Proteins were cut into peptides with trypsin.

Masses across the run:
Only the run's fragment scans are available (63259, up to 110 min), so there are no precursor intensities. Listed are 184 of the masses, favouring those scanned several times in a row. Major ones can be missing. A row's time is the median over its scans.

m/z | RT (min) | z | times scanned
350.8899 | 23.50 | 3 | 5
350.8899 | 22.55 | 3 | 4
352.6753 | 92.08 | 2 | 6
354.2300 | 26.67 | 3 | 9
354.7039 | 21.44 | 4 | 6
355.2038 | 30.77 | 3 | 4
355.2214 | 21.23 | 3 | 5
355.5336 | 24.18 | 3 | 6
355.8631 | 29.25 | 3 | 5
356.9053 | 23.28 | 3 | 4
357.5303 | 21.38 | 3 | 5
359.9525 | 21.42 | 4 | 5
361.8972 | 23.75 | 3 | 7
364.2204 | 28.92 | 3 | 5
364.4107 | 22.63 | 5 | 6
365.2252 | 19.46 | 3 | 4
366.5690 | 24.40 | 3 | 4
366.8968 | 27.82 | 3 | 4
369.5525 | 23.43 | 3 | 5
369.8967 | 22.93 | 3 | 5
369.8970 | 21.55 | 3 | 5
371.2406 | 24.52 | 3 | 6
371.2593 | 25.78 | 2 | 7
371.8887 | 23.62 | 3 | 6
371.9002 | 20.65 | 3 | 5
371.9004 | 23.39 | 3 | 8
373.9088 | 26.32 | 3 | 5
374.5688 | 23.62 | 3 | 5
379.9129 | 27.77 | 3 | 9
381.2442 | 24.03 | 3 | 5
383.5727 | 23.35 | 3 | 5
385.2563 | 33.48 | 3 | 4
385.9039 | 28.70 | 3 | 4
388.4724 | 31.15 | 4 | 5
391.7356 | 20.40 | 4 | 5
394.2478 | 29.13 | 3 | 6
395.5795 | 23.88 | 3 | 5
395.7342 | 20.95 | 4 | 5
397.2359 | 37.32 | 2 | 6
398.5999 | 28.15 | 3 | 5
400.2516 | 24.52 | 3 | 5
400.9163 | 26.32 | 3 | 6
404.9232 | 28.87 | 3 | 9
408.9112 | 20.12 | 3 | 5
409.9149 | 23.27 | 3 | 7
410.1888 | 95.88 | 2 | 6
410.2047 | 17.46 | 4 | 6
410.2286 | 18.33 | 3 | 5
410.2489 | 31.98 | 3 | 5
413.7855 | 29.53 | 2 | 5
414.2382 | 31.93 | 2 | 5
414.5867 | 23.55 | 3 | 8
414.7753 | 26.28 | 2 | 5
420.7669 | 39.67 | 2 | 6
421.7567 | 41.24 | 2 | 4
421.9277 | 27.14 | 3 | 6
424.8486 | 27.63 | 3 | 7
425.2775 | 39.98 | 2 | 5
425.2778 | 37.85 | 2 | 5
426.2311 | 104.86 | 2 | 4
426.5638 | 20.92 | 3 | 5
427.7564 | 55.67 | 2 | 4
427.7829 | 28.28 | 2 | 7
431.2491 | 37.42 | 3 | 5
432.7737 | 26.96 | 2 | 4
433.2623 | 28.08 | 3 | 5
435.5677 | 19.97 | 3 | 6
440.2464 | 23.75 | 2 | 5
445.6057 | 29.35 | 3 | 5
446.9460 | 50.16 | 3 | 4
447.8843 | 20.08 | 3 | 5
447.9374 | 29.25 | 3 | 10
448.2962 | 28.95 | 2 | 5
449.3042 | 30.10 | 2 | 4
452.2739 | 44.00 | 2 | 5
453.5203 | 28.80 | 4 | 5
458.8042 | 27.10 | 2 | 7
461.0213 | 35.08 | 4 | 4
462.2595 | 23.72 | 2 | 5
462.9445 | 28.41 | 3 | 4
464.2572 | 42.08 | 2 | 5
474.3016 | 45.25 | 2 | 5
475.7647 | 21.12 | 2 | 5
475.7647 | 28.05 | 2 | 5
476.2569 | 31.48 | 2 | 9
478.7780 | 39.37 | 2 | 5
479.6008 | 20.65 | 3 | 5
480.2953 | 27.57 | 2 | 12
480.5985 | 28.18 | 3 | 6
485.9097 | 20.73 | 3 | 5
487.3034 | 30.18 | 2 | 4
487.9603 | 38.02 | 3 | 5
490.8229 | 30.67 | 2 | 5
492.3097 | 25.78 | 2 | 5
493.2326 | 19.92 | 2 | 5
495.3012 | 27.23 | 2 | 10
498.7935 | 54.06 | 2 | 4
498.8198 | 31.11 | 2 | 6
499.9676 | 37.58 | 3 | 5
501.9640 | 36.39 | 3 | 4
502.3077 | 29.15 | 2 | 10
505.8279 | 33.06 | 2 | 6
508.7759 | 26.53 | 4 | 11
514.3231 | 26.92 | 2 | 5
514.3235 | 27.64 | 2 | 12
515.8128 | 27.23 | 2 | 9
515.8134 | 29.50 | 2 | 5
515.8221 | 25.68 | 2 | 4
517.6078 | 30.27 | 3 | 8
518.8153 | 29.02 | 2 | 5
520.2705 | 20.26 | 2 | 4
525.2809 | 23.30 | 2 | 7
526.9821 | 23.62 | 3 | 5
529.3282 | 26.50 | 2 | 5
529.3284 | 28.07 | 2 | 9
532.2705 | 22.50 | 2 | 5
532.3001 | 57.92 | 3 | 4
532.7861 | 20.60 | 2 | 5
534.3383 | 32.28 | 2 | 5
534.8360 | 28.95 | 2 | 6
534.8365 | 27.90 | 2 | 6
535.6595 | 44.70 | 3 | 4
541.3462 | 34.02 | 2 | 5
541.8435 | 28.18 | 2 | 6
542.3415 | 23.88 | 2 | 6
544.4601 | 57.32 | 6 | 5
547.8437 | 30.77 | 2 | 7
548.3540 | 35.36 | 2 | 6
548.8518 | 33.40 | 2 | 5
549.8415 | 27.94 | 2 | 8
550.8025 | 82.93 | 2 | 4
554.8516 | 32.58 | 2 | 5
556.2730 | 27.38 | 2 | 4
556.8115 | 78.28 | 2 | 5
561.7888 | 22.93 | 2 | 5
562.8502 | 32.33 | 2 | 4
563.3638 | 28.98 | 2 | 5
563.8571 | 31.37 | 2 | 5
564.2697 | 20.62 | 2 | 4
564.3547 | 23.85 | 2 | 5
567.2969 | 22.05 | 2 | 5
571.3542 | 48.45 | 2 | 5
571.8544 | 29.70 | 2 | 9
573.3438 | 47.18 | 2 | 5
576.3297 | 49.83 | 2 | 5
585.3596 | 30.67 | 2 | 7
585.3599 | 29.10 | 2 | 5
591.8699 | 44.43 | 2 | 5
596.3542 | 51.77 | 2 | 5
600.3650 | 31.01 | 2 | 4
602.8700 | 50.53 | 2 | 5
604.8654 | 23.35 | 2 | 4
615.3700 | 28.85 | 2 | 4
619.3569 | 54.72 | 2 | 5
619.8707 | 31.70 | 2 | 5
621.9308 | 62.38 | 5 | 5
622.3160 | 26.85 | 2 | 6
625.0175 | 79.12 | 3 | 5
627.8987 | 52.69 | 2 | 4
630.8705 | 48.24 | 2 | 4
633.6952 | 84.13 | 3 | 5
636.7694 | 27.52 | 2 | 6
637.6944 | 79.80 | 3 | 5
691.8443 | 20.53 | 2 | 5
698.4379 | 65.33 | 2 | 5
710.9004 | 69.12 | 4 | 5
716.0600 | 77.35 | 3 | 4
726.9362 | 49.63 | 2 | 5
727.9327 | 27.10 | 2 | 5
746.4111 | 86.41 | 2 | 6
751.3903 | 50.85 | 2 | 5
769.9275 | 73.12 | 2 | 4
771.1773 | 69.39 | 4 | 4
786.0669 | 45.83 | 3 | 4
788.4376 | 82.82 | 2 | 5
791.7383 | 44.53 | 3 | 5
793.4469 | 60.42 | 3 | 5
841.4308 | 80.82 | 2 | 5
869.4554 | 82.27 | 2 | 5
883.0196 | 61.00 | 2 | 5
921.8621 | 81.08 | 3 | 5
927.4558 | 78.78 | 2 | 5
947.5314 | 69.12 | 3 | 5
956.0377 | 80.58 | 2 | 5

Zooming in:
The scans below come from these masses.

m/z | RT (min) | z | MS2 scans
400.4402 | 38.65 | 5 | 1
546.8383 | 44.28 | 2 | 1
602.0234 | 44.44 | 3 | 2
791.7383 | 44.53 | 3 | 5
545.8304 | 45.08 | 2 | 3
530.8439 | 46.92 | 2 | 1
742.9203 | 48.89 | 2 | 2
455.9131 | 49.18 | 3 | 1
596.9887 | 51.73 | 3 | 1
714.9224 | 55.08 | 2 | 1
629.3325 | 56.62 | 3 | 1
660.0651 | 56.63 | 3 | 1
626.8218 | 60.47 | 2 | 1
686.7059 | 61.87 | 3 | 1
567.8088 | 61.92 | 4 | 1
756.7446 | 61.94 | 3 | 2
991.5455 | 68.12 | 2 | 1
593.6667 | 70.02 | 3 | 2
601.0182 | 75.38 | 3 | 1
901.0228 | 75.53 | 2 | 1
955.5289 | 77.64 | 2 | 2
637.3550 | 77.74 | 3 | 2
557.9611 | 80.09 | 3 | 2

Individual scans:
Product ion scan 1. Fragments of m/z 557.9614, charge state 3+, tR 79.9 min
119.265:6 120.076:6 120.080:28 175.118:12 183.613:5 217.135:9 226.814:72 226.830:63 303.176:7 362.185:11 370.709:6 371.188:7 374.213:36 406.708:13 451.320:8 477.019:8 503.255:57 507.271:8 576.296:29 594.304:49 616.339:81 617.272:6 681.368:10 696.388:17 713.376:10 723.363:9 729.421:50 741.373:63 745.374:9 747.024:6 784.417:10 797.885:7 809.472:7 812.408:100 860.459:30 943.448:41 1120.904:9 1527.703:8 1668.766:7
Peaks accounted for: immonium F 120.080, y1 175.118, y2 303.176, y3 374.213, y4 503.255, b2 507.271, b3-H2O 576.296, b3 594.304, y5 616.339, a4 713.376, b4-H2O 723.363, y6 729.421, b4 741.373, a5 784.417, b5 812.408, y7 860.459, b6 943.448
Ranked matches:
1) [TMTpro]-DSSFAMLLEAQR (99%)

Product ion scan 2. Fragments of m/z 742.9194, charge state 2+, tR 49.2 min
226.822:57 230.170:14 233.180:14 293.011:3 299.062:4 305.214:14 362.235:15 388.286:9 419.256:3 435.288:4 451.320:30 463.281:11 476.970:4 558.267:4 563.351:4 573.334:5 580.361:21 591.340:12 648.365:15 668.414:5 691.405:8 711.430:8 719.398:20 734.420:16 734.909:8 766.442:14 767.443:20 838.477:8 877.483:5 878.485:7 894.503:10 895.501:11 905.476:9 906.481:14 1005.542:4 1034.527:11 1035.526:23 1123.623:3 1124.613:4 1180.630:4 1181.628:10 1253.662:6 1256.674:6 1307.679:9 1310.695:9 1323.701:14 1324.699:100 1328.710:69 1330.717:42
Peaks accounted for: whole tag 305.214, b1 362.235, a2 435.288, y1 451.320, b2 463.281, a3 563.351, b3-H2O 573.334, y2 580.361, b3 591.340, b4 648.365, a5 691.405, b5 719.398, prec-NH3^2 734.420, y3 766.442, y5-NH3 877.483, y5 894.503, b6 905.476, y6-NH3 1005.542, b7 1034.527, y7 1123.623
Ranked matches:
1) [TMTpro]-GTQGAWEK[TMTpro] (99%)

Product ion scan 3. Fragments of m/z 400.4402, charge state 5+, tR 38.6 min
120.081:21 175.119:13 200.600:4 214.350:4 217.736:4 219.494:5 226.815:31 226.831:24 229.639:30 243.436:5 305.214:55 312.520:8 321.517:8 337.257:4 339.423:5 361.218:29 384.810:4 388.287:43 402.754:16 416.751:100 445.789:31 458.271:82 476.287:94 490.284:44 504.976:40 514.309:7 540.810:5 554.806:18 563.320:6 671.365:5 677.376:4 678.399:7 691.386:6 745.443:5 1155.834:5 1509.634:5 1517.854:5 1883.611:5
Peaks accounted for: immonium F 120.081, y1 175.119, y4^2 229.639, whole tag 305.214, y3 361.218, b4^2 416.751, y5^2 445.789, y4 458.271, b5^2 490.284, b7^3 514.309, b6^2 554.806
Ranked matches:
1) K[TMTpro]RENFEK[TMTpro]PSVR (90%)

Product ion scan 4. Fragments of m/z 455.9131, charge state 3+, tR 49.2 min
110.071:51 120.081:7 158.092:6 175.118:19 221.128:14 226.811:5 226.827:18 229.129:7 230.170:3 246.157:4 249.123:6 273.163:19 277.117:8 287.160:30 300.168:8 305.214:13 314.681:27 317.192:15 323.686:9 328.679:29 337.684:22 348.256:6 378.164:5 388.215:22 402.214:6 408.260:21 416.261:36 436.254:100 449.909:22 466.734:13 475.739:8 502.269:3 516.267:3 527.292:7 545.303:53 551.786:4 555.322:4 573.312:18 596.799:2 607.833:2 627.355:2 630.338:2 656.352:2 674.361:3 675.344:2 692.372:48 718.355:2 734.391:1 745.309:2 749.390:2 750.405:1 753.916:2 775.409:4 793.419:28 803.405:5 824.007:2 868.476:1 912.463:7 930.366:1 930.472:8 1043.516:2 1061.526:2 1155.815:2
Peaks accounted for: immonium H 110.071, immonium F 120.081, y1-NH3 158.092, y1 175.118, TF-CO internal 221.128, y2-NH3 229.129, y2 246.157, TF internal 249.123, FE internal 277.117, b2^2 287.160, y3-NH3 300.168, whole tag 305.214, y3 317.192, b3-H2O^2 328.679, b3^2 337.684, TFE internal 378.164, b4-H2O^2 402.214, a1 408.260, y4 416.261, b1 436.254, prec-H2O^3 449.909, b5-H2O^2 466.734, b5^2 475.739, b6-H2O^2 516.267, y5-H2O 527.292, y5 545.303, b7-H2O^2 551.786, b2 573.312, b3-H2O 656.352, b3 674.361, y6-NH3 675.344, y6 692.372, y7-H2O 775.409, y7 793.419, y8-H2O 912.463, y8 930.472
Ranked matches:
1) [TMTpro]-MHTFEVAAR (99%)

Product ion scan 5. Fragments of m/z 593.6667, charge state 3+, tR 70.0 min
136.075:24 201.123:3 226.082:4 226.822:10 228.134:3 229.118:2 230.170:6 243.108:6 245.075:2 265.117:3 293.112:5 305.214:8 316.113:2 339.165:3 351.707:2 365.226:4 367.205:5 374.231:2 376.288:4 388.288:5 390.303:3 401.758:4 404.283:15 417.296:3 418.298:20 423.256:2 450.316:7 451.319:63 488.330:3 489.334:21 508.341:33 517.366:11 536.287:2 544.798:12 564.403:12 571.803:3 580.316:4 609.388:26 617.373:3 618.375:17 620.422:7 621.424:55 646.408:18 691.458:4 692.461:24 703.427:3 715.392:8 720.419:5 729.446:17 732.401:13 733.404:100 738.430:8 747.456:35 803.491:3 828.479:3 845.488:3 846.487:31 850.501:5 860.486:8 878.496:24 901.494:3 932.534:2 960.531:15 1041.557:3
Peaks accounted for: immonium Y 136.075, whole tag 305.214, a1 376.288, b1 404.283, y1 451.319, y2 508.341, b2 517.366, y3 609.388, b3 646.408, y4-H2O 720.419, b4-H2O 729.446, y4 738.430, b4 747.456, a5 850.501, b5-H2O 860.486, b5 878.496, y5 901.494, b6 1041.557
Ranked matches:
1) [TMTpro]-VIETMYETGK[TMTpro] (99%)
Probably co-isolated: [TMTpro]-LAEDLNQAGLK[TMTpro]/3 at m/z 594.02, with b2 489.334, y2 564.403, b3 618.375, y3 621.424, y4 692.461, b4 733.404, b5 846.487, b6 960.531

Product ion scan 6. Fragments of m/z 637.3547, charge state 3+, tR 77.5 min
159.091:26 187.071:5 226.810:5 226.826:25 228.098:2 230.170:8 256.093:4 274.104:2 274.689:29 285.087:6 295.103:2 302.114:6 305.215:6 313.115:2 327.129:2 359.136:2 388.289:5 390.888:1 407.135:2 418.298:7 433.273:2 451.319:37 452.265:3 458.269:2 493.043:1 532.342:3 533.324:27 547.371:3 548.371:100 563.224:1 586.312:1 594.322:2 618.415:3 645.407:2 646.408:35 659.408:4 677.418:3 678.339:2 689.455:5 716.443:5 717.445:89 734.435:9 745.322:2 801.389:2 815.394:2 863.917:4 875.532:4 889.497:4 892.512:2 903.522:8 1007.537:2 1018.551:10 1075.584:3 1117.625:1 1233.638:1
Peaks accounted for: immonium W 159.091, GE internal 187.071, DGT-H2O internal 256.093, DGT internal 274.104, y2^2 274.689, WD internal 302.114, whole tag 305.215, WDG internal 359.136, b1 418.298, y1 451.319, b2 533.324, y2 548.371, a3 618.415, b3 646.408, y3-H2O 659.408, y3 677.418, a4 689.455, b4 717.445, y4 734.435, a5 875.532, y6 892.512, b5 903.522, y7 1007.537, b6 1018.551, b9 1233.638
Ranked matches:
1) [TMTpro]-LDLAWDGTGEPK[TMTpro] (99%)

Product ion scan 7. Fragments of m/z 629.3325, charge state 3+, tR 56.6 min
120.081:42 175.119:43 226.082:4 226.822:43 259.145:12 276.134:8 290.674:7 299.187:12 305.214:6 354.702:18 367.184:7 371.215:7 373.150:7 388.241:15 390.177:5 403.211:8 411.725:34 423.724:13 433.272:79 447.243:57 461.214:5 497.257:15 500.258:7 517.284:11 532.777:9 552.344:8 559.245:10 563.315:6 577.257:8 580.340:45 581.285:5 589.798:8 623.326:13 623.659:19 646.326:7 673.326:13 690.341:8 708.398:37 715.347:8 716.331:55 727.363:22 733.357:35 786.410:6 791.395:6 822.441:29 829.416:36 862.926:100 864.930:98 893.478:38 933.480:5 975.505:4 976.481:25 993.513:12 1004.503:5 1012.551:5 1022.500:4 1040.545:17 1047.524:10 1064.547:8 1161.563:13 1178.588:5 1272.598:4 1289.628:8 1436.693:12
Peaks accounted for: immonium F 120.081, y1 175.119, y4^2 259.145, FQ internal 276.134, whole tag 305.214, y6^2 367.184, y3-NH3 371.215, y3 388.241, FQN internal 390.177, y7^2 423.724, b1 433.272, FQNA internal 461.214, y8^2 497.257, y4-NH3 500.258, y4 517.284, y9^2 532.777, a2 552.344, b2-NH3 563.315, b2 580.340, y10-NH3^2 581.285, y10^2 589.798, prec-H2O^3 623.326, prec-NH3^3 623.659, y5 646.326, b3 708.398, y6-H2O 715.347, y6-NH3 716.331, y12^2 727.363, y6 733.357, b4 822.441, y7-NH3 829.416, b5 893.478, y8-H2O 975.505, y8-NH3 976.481, y8 993.513, a6 1012.551, b6 1040.545, y9-NH3 1047.524, y9 1064.547, y10-NH3 1161.563, y10 1178.588, y11-NH3 1289.628, y12-NH3 1436.693
Ranked matches:
1) [TMTpro]-QFQNAFISEEGRR (99%)

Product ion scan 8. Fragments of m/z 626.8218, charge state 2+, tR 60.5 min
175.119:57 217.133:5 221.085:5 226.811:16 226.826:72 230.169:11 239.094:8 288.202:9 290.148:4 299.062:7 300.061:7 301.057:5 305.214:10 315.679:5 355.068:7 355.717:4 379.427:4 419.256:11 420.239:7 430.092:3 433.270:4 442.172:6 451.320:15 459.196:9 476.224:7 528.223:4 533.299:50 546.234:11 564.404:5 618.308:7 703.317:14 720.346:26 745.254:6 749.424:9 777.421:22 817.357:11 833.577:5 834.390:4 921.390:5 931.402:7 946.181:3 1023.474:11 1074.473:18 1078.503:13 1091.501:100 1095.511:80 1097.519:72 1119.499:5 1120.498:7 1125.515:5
Peaks accounted for: y1 175.119, y2 290.148, whole tag 305.214, b1 419.256, y3-NH3 459.196, y3 476.224, b2 533.299, PFWD internal 546.234, prec-NH3^2 618.308, y5-NH3 703.317, y5 720.346, a4 749.424, b4 777.421, y6-NH3 817.357, y6 834.390
Ranked matches:
1) [TMTpro]-NNPFWDR (80%)
2) none of these (20%)

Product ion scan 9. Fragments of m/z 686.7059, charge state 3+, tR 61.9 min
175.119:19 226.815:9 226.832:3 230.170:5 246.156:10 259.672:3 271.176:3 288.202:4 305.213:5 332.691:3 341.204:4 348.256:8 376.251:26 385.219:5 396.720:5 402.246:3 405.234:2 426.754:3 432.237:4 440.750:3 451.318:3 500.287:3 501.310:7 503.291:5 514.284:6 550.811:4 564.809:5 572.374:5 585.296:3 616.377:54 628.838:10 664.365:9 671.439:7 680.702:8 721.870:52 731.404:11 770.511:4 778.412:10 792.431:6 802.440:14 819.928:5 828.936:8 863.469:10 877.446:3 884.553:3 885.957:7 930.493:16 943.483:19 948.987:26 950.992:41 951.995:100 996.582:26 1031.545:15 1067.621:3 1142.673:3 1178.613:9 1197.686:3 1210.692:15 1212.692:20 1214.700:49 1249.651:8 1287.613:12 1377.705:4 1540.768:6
Peaks accounted for: y1 175.119, b2^2 259.672, y2-NH3 271.176, y2 288.202, whole tag 305.213, b3-NH3^2 332.691, b3^2 341.204, y3-NH3 385.219, b4-NH3^2 396.720, y3 402.246, b4^2 405.234, b5-NH3^2 432.237, b5^2 440.750, b2-NH3 501.310, y4 503.291, b6^2 514.284, b7^2 564.809, y5 616.377, b8^2 628.838, prec-H2O^3 680.702, b10^2 721.870, y6 731.404, b11^2 778.412, b4-NH3 792.431, y7 802.440, b12-H2O^2 819.928, b12^2 828.936, b5-NH3 863.469, b13-NH3^2 877.446, b13^2 885.957, y8 930.493, y9 1031.545, y10 1178.613, y11 1249.651, y12 1377.705, y13 1540.768
Ranked matches:
1) [TMTpro]-GRYQAFTQADLTNLR (99%)
Probably co-isolated: [TMTpro]-APVVVNIEAR/2 at m/z 686.42, with y2 246.156, b3 572.374, b4 671.439, b5 770.511, b6 884.553, y9 996.582

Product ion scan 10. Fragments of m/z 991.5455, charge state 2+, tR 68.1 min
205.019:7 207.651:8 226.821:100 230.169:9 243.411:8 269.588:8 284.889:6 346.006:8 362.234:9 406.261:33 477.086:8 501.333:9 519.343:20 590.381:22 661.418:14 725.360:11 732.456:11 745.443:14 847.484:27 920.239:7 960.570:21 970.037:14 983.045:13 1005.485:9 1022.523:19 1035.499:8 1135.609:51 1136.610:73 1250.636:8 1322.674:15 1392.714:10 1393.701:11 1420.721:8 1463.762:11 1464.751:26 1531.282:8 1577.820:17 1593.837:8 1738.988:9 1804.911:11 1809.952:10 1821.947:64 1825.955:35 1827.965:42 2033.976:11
Peaks accounted for: b1 406.261, b2-H2O 501.333, b2 519.343, b3 590.381, b4 661.418, y7 725.360, b5 732.456, b6 847.484, b7 960.570, prec-NH3^2 983.045, y10-NH3 1005.485, y10 1022.523, y11 1135.609, y12 1250.636, y14 1392.714, y15 1463.762
Ranked matches:
1) [TMTpro]-TIAAADLPTVGTAGTYR (99%)

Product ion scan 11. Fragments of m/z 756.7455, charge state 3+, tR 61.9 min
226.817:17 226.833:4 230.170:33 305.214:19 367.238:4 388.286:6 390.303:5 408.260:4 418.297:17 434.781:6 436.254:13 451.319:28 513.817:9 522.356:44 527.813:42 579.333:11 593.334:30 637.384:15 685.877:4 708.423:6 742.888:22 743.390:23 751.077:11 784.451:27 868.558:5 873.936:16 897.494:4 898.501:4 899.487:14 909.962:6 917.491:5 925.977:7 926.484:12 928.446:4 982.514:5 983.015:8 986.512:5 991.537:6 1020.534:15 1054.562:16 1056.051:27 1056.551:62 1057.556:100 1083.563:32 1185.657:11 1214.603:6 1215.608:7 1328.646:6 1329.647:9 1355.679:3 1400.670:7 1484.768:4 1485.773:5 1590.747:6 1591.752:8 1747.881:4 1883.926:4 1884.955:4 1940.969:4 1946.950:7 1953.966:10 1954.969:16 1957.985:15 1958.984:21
Peaks accounted for: whole tag 305.214, a1 408.260, b2^2 434.781, b1 436.254, y1 451.319, y2 522.356, b4^2 527.813, b5^2 593.334, y3 637.384, b8^2 742.888, b8^2 13C 743.390, y4 784.451, b2 868.558, b10^2 873.936, y5 899.487, y6 986.512, y7 1083.563, b5 1185.657, y8 1214.603, y8 13C 1215.608, y10 1400.670, b8 1484.768, b8 13C 1485.773
Ranked matches:
1) [TMTpro]-MK[TMTpro]GEMPSDFDAK[TMTpro] (99%)

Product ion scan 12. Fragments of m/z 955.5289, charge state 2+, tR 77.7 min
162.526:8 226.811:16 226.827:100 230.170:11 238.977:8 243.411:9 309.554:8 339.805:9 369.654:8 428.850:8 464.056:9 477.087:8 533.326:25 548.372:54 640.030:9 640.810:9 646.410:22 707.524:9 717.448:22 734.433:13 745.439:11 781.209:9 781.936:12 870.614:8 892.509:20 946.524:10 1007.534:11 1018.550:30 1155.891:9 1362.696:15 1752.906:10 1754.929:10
Same neutral mass as scan 6, at another charge and at about the same time. Recurring here: scan 6's b2, b3, b4, b6, y2, y4, y6 and y7.
Peaks accounted for: b2 533.326, y2 548.372, b3 646.410, b4 717.448, y4 734.433, y6 892.509, prec-H2O^2 946.524, y7 1007.534, b6 1018.550, b10 1362.696
Ranked matches:
1) [TMTpro]-LDLAWDGTGEPK[TMTpro] (99%)

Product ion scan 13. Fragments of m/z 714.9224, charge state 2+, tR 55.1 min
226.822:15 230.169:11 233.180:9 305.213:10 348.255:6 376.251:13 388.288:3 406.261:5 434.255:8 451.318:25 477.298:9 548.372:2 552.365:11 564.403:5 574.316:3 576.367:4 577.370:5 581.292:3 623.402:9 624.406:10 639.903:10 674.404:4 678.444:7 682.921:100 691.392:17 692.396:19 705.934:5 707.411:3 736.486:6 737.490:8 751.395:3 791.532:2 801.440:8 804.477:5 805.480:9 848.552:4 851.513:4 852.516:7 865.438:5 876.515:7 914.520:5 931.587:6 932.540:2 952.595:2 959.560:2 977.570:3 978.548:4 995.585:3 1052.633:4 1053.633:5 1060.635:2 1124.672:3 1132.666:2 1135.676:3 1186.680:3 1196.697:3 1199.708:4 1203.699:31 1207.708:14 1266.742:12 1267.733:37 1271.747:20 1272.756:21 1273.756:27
Peaks accounted for: whole tag 305.213, a1 406.261, b1 434.255, y1 451.318, y2 564.403, b3-CH4SO 574.316, b2 581.292, y3 678.444, prec-CH4SO^2 682.921, b4 751.395, y4 791.532, b5-CH4SO 801.440, y5 848.552, b5 865.438, b6-CH4SO 914.520, y6-CH4SO 931.587, y6 995.585
Ranked matches:
1) [TMTpro]-EM[Oxidation]GLNIK[TMTpro] (90%)
Probably co-isolated: [TMTpro]-ATVDIATK[TMTpro]/2 at m/z 713.94, with b2 477.298, y2 552.365, b3 576.367, y3 623.402, b4 691.392, y4 736.486, b5 804.477, y5 851.513

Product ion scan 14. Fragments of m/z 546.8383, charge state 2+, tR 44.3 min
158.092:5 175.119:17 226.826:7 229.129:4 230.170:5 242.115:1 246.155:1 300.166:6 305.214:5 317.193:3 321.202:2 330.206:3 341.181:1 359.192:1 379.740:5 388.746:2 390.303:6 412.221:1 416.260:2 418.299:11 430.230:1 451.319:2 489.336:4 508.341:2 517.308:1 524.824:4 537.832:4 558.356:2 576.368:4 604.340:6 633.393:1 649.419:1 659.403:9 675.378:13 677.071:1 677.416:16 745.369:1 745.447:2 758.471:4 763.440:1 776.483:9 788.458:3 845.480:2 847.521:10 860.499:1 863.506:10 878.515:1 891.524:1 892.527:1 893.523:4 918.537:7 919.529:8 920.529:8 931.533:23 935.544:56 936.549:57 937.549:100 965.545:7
Peaks accounted for: y1-NH3 158.092, y1 175.119, y2-NH3 229.129, y2 246.155, y3-NH3 300.166, whole tag 305.214, y3 317.193, ASTV internal 359.192, a1 390.303, y4 416.260, b1 418.299, b2 489.336, y5 517.308, prec-H2O^2 537.832, b3-H2O 558.356, b3 576.368, y6 604.340, a4 649.419, b4-H2O 659.403, y7 675.378, b4 677.416, b5-H2O 758.471, b5 776.483, b6 847.521
Ranked matches:
1) [TMTpro]-IASTVAAR (99%)

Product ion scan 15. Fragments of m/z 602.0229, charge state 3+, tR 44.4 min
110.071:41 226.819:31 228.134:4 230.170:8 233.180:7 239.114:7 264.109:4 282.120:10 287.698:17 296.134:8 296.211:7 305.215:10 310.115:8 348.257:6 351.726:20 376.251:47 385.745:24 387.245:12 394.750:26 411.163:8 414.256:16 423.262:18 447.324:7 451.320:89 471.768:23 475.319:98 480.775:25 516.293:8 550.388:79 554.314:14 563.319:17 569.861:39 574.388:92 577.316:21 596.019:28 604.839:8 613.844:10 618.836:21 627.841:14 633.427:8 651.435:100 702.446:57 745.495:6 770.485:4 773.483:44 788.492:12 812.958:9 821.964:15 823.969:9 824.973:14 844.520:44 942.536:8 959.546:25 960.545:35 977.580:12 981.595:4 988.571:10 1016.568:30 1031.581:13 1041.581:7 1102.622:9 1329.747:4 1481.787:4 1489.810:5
Peaks accounted for: immonium H 110.071, VQ internal 228.134, HT internal 239.114, GHT internal 296.134, whole tag 305.215, N[Deamidated]GH internal 310.115, a1 348.257, b1 376.251, y4-H2O^2 385.745, y4^2 394.750, N[Deamidated]GHT internal 411.163, y5-H2O^2 414.256, y5^2 423.262, a2 447.324, y1 451.320, y6-H2O^2 471.768, b2 475.319, y6^2 480.775, y7^2 516.293, y2 550.388, b3 574.388, b9^2 577.316, prec-H2O^3 596.019, b10-H2O^2 618.836, b10^2 627.841, y3-H2O 633.427, y3 651.435, b4 702.446, y4-H2O 770.485, b5 773.483, y4 788.492, b6 844.520, b7 959.546, y6 960.545, a8 988.571, b8 1016.568, y7 1031.581, y8 1102.622, y10 1329.747
Ranked matches:
1) [TMTpro]-AVVQAAN[Deamidated]GHTVK[TMTpro] (99%)

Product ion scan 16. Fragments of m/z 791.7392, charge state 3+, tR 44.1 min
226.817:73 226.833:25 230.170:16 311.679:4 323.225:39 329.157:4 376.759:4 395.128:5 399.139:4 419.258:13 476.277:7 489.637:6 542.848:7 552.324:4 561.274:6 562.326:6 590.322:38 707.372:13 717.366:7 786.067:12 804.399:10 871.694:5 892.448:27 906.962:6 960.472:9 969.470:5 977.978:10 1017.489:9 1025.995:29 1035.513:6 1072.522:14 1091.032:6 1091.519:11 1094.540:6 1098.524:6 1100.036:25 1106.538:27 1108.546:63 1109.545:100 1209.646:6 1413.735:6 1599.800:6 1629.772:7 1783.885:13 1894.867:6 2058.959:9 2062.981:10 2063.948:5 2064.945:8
Peaks accounted for: none
Ranked matches: not identified

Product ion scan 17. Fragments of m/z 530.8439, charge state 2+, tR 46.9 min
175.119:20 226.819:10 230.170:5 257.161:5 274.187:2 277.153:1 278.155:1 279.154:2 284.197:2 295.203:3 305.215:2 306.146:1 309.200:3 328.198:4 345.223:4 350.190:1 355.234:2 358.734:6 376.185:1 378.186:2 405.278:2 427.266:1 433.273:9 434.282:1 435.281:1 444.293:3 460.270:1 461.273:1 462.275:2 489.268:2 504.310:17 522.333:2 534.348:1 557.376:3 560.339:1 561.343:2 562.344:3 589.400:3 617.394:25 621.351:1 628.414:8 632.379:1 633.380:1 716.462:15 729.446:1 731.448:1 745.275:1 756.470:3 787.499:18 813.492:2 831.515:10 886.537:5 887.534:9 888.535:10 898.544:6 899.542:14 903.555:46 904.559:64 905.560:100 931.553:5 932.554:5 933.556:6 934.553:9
Peaks accounted for: y1 175.119, y2-NH3 257.161, y2 274.187, AIV internal 284.197, whole tag 305.215, y3-NH3 328.198, y3 345.223, AIVA internal 355.234, a1 405.278, y4-NH3 427.266, b1 433.273, y4 444.293, b2 504.310, prec-NH3^2 522.333, y5 557.376, a3 589.400, b3 617.394, y6 628.414, b4 716.462, b5 787.499
Ranked matches:
1) [TMTpro]-QAIVAVR (99%)

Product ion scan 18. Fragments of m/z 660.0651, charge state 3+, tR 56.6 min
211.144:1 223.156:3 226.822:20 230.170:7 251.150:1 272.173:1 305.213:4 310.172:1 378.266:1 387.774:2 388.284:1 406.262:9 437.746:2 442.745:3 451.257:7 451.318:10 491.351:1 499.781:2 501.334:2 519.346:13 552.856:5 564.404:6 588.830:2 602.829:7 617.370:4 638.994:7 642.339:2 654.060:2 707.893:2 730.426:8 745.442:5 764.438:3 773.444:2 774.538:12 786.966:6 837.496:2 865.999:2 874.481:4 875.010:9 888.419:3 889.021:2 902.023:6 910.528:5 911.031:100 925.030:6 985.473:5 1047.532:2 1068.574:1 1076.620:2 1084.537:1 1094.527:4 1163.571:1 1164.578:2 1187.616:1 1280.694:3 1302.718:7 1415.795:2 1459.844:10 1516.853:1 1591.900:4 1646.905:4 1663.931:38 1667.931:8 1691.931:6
Peaks accounted for: whole tag 305.213, a1 378.266, y4^2 387.774, b1 406.262, y1 451.318, a2 491.351, b2-H2O 501.334, b2 519.346, y7^2 552.856, y2 564.404, b8^2 602.829, prec-H2O^3 654.060, b10^2 707.893, y10^2 730.426, b4 745.442, b11^2 764.438, y4 774.538, y11^2 786.966, b5 874.481, b8-NH3 1187.616, y10 1459.844
Ranked matches:
1) [TMTpro]-TLPEESSRPIIK[TMTpro] (99%)

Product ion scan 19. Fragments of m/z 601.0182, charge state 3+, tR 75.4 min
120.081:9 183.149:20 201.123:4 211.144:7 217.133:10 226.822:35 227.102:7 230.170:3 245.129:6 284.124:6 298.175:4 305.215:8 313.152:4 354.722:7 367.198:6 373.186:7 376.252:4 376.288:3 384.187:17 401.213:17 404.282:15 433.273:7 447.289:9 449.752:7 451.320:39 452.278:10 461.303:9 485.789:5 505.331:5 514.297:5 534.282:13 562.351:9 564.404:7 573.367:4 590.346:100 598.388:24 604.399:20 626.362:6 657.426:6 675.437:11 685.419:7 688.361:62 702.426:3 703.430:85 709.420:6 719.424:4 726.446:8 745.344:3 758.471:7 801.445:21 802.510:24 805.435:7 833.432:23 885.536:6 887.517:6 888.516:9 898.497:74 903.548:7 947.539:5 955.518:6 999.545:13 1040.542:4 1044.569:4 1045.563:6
Peaks accounted for: PI-CO internal 183.149, VT internal 201.123, PI internal 211.144, PE internal 227.102, VTP internal 298.175, whole tag 305.215, a1 376.288, y3-NH3 384.187, y3 401.213, b1 404.282, y8^2 449.752, b2 461.303, y4 514.297, a3 562.351, b3 590.346, a4 675.437, b4-H2O 685.419, y6 688.361, b4 703.430, y7 801.445, b6-H2O 885.536, y8 898.497, b6 903.548, y9 999.545
Ranked matches:
1) [TMTpro]-VGEIVTPISSIPER (99%)

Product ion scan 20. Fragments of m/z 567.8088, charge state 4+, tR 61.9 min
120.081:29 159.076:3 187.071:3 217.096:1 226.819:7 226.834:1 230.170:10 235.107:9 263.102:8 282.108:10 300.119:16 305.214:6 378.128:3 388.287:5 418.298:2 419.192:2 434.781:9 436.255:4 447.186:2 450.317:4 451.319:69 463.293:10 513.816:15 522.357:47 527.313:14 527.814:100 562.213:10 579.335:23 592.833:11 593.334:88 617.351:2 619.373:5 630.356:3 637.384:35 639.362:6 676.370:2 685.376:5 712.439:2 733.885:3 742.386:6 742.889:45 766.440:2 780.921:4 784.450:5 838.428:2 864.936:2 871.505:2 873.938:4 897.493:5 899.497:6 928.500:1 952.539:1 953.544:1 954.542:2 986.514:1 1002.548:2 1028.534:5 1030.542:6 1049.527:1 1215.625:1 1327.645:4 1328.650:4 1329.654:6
The same neutral mass as scan 11, at another charge and at about the same time. The peaks in common include that scan's b5^2, b8^2, b10^2, y1, y2, y3, y4 and y6.
Peaks accounted for: immonium F 120.081, GE-CO internal 159.076, GE internal 187.071, DF-CO internal 235.107, DF internal 263.102, PSD-H2O internal 282.108, PSD internal 300.119, whole tag 305.214, DFD internal 378.128, b2^2 434.781, b1 436.255, PSDF internal 447.186, y1 451.319, b3^2 463.293, y2 522.357, b4^2 527.814, PSDFD internal 562.213, b5^2 593.334, y3-H2O 619.373, y3 637.384, b7-H2O^2 676.370, b7^2 685.376, b8-H2O^2 733.885, b8^2 742.889, y4-H2O 766.440, y4 784.450, b10-H2O^2 864.936, b10^2 873.938, y6 986.514
Ranked matches:
1) [TMTpro]-MK[TMTpro]GEMPSDFDAK[TMTpro] (99%)

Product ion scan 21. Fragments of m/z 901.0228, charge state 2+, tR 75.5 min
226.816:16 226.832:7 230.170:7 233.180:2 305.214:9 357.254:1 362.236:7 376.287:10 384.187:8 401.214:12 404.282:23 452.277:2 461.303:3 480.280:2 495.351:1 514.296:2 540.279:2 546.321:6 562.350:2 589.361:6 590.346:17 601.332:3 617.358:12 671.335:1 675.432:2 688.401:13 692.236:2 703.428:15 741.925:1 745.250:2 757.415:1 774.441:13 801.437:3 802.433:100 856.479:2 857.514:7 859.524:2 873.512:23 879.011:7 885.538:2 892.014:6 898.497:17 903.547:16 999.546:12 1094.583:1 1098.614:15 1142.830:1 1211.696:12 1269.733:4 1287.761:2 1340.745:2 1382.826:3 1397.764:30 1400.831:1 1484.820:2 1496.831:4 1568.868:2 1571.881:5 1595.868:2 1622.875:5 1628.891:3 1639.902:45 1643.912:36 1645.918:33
The same neutral mass as scan 19, at another charge and at about the same time. Recurring here: scan 19's b2, b3, b4, b6, y3, y4, y8 and y9.
Peaks accounted for: whole tag 305.214, a1 376.287, y3-NH3 384.187, y3 401.214, b1 404.282, b2 461.303, y4 514.296, a3 562.350, b3 590.346, y5 601.332, y6-NH3 671.335, a4 675.432, b4 703.428, b6-H2O 885.538, prec-H2O^2 892.014, y8 898.497, b6 903.547, y9 999.546, y10 1098.614, y11 1211.696, b10-H2O 1269.733, y12 1340.745, b11-H2O 1382.826, y13 1397.764, b11 1400.831
Ranked matches:
1) [TMTpro]-VGEIVTPISSIPER (99%)

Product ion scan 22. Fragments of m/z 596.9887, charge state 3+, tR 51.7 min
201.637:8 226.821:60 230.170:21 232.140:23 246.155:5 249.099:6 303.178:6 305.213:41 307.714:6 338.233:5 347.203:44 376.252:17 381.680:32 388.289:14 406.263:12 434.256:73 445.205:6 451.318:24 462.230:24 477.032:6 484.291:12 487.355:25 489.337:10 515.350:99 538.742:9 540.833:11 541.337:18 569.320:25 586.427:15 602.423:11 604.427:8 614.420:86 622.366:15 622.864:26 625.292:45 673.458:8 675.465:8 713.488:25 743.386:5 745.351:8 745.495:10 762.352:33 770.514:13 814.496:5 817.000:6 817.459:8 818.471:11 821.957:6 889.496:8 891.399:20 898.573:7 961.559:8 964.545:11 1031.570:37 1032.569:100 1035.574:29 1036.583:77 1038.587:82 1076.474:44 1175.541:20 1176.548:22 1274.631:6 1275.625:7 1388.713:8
Peaks accounted for: y2 246.155, whole tag 305.213, y3 347.203, y6^2 381.680, y4-NH3 445.205, y4 462.230, a2 487.355, b2 515.350, y9^2 538.742, a3 586.427, b3 614.420, y5 625.292, b4 713.488, y6 762.352, b5 770.514, y7 891.399, b6 898.573, y9 1076.474, y10 1175.541, y10 13C 1176.548
Ranked matches:
1) [TMTpro]-PLVVGQEHYDTAR (99%)

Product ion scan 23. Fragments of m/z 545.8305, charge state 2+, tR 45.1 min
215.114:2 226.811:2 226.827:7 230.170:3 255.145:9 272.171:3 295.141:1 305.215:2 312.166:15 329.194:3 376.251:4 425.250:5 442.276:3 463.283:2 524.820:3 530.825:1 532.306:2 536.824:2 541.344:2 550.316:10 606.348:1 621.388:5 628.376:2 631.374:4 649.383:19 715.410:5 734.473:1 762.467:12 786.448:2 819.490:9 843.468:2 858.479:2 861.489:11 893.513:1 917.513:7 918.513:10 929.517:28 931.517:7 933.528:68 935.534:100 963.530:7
Peaks accounted for: y2-NH3 255.145, y2 272.171, whole tag 305.215, y3-NH3 312.166, y3 329.194, b1 376.251, y4-NH3 425.250, y4 442.276, b2 463.283, b3-H2O 532.306, prec-H2O^2 536.824, y5 541.344, b3 550.316, a4 621.388, y6 628.376, b4-H2O 631.374, b4 649.383, y7 715.410, a5 734.473, b5 762.467, b6 819.490
Ranked matches:
1) [TMTpro]-ASSVLGPR (99%)

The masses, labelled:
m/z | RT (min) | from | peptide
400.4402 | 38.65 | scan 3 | K[TMTpro]RENFEK[TMTpro]PSVR
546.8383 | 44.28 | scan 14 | [TMTpro]-IASTVAAR
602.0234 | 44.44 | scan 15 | [TMTpro]-AVVQAAN[Deamidated]GHTVK[TMTpro]
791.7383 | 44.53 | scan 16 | unknown
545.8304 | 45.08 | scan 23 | [TMTpro]-ASSVLGPR
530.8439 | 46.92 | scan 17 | [TMTpro]-QAIVAVR
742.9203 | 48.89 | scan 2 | [TMTpro]-GTQGAWEK[TMTpro]
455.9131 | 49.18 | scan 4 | [TMTpro]-MHTFEVAAR
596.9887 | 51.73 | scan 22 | [TMTpro]-PLVVGQEHYDTAR
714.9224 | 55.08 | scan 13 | [TMTpro]-EM[Oxidation]GLNIK[TMTpro]
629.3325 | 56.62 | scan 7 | [TMTpro]-QFQNAFISEEGRR
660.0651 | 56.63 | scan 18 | [TMTpro]-TLPEESSRPIIK[TMTpro]
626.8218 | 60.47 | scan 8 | [TMTpro]-NNPFWDR (uncertain)
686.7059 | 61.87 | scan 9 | [TMTpro]-GRYQAFTQADLTNLR
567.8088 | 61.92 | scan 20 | [TMTpro]-MK[TMTpro]GEMPSDFDAK[TMTpro]
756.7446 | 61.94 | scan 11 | [TMTpro]-MK[TMTpro]GEMPSDFDAK[TMTpro]
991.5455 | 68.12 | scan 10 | [TMTpro]-TIAAADLPTVGTAGTYR
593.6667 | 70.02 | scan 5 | [TMTpro]-VIETMYETGK[TMTpro]
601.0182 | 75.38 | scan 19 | [TMTpro]-VGEIVTPISSIPER
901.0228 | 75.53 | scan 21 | [TMTpro]-VGEIVTPISSIPER
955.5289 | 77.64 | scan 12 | [TMTpro]-LDLAWDGTGEPK[TMTpro]
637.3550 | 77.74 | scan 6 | [TMTpro]-LDLAWDGTGEPK[TMTpro]
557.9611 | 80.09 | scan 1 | [TMTpro]-DSSFAMLLEAQR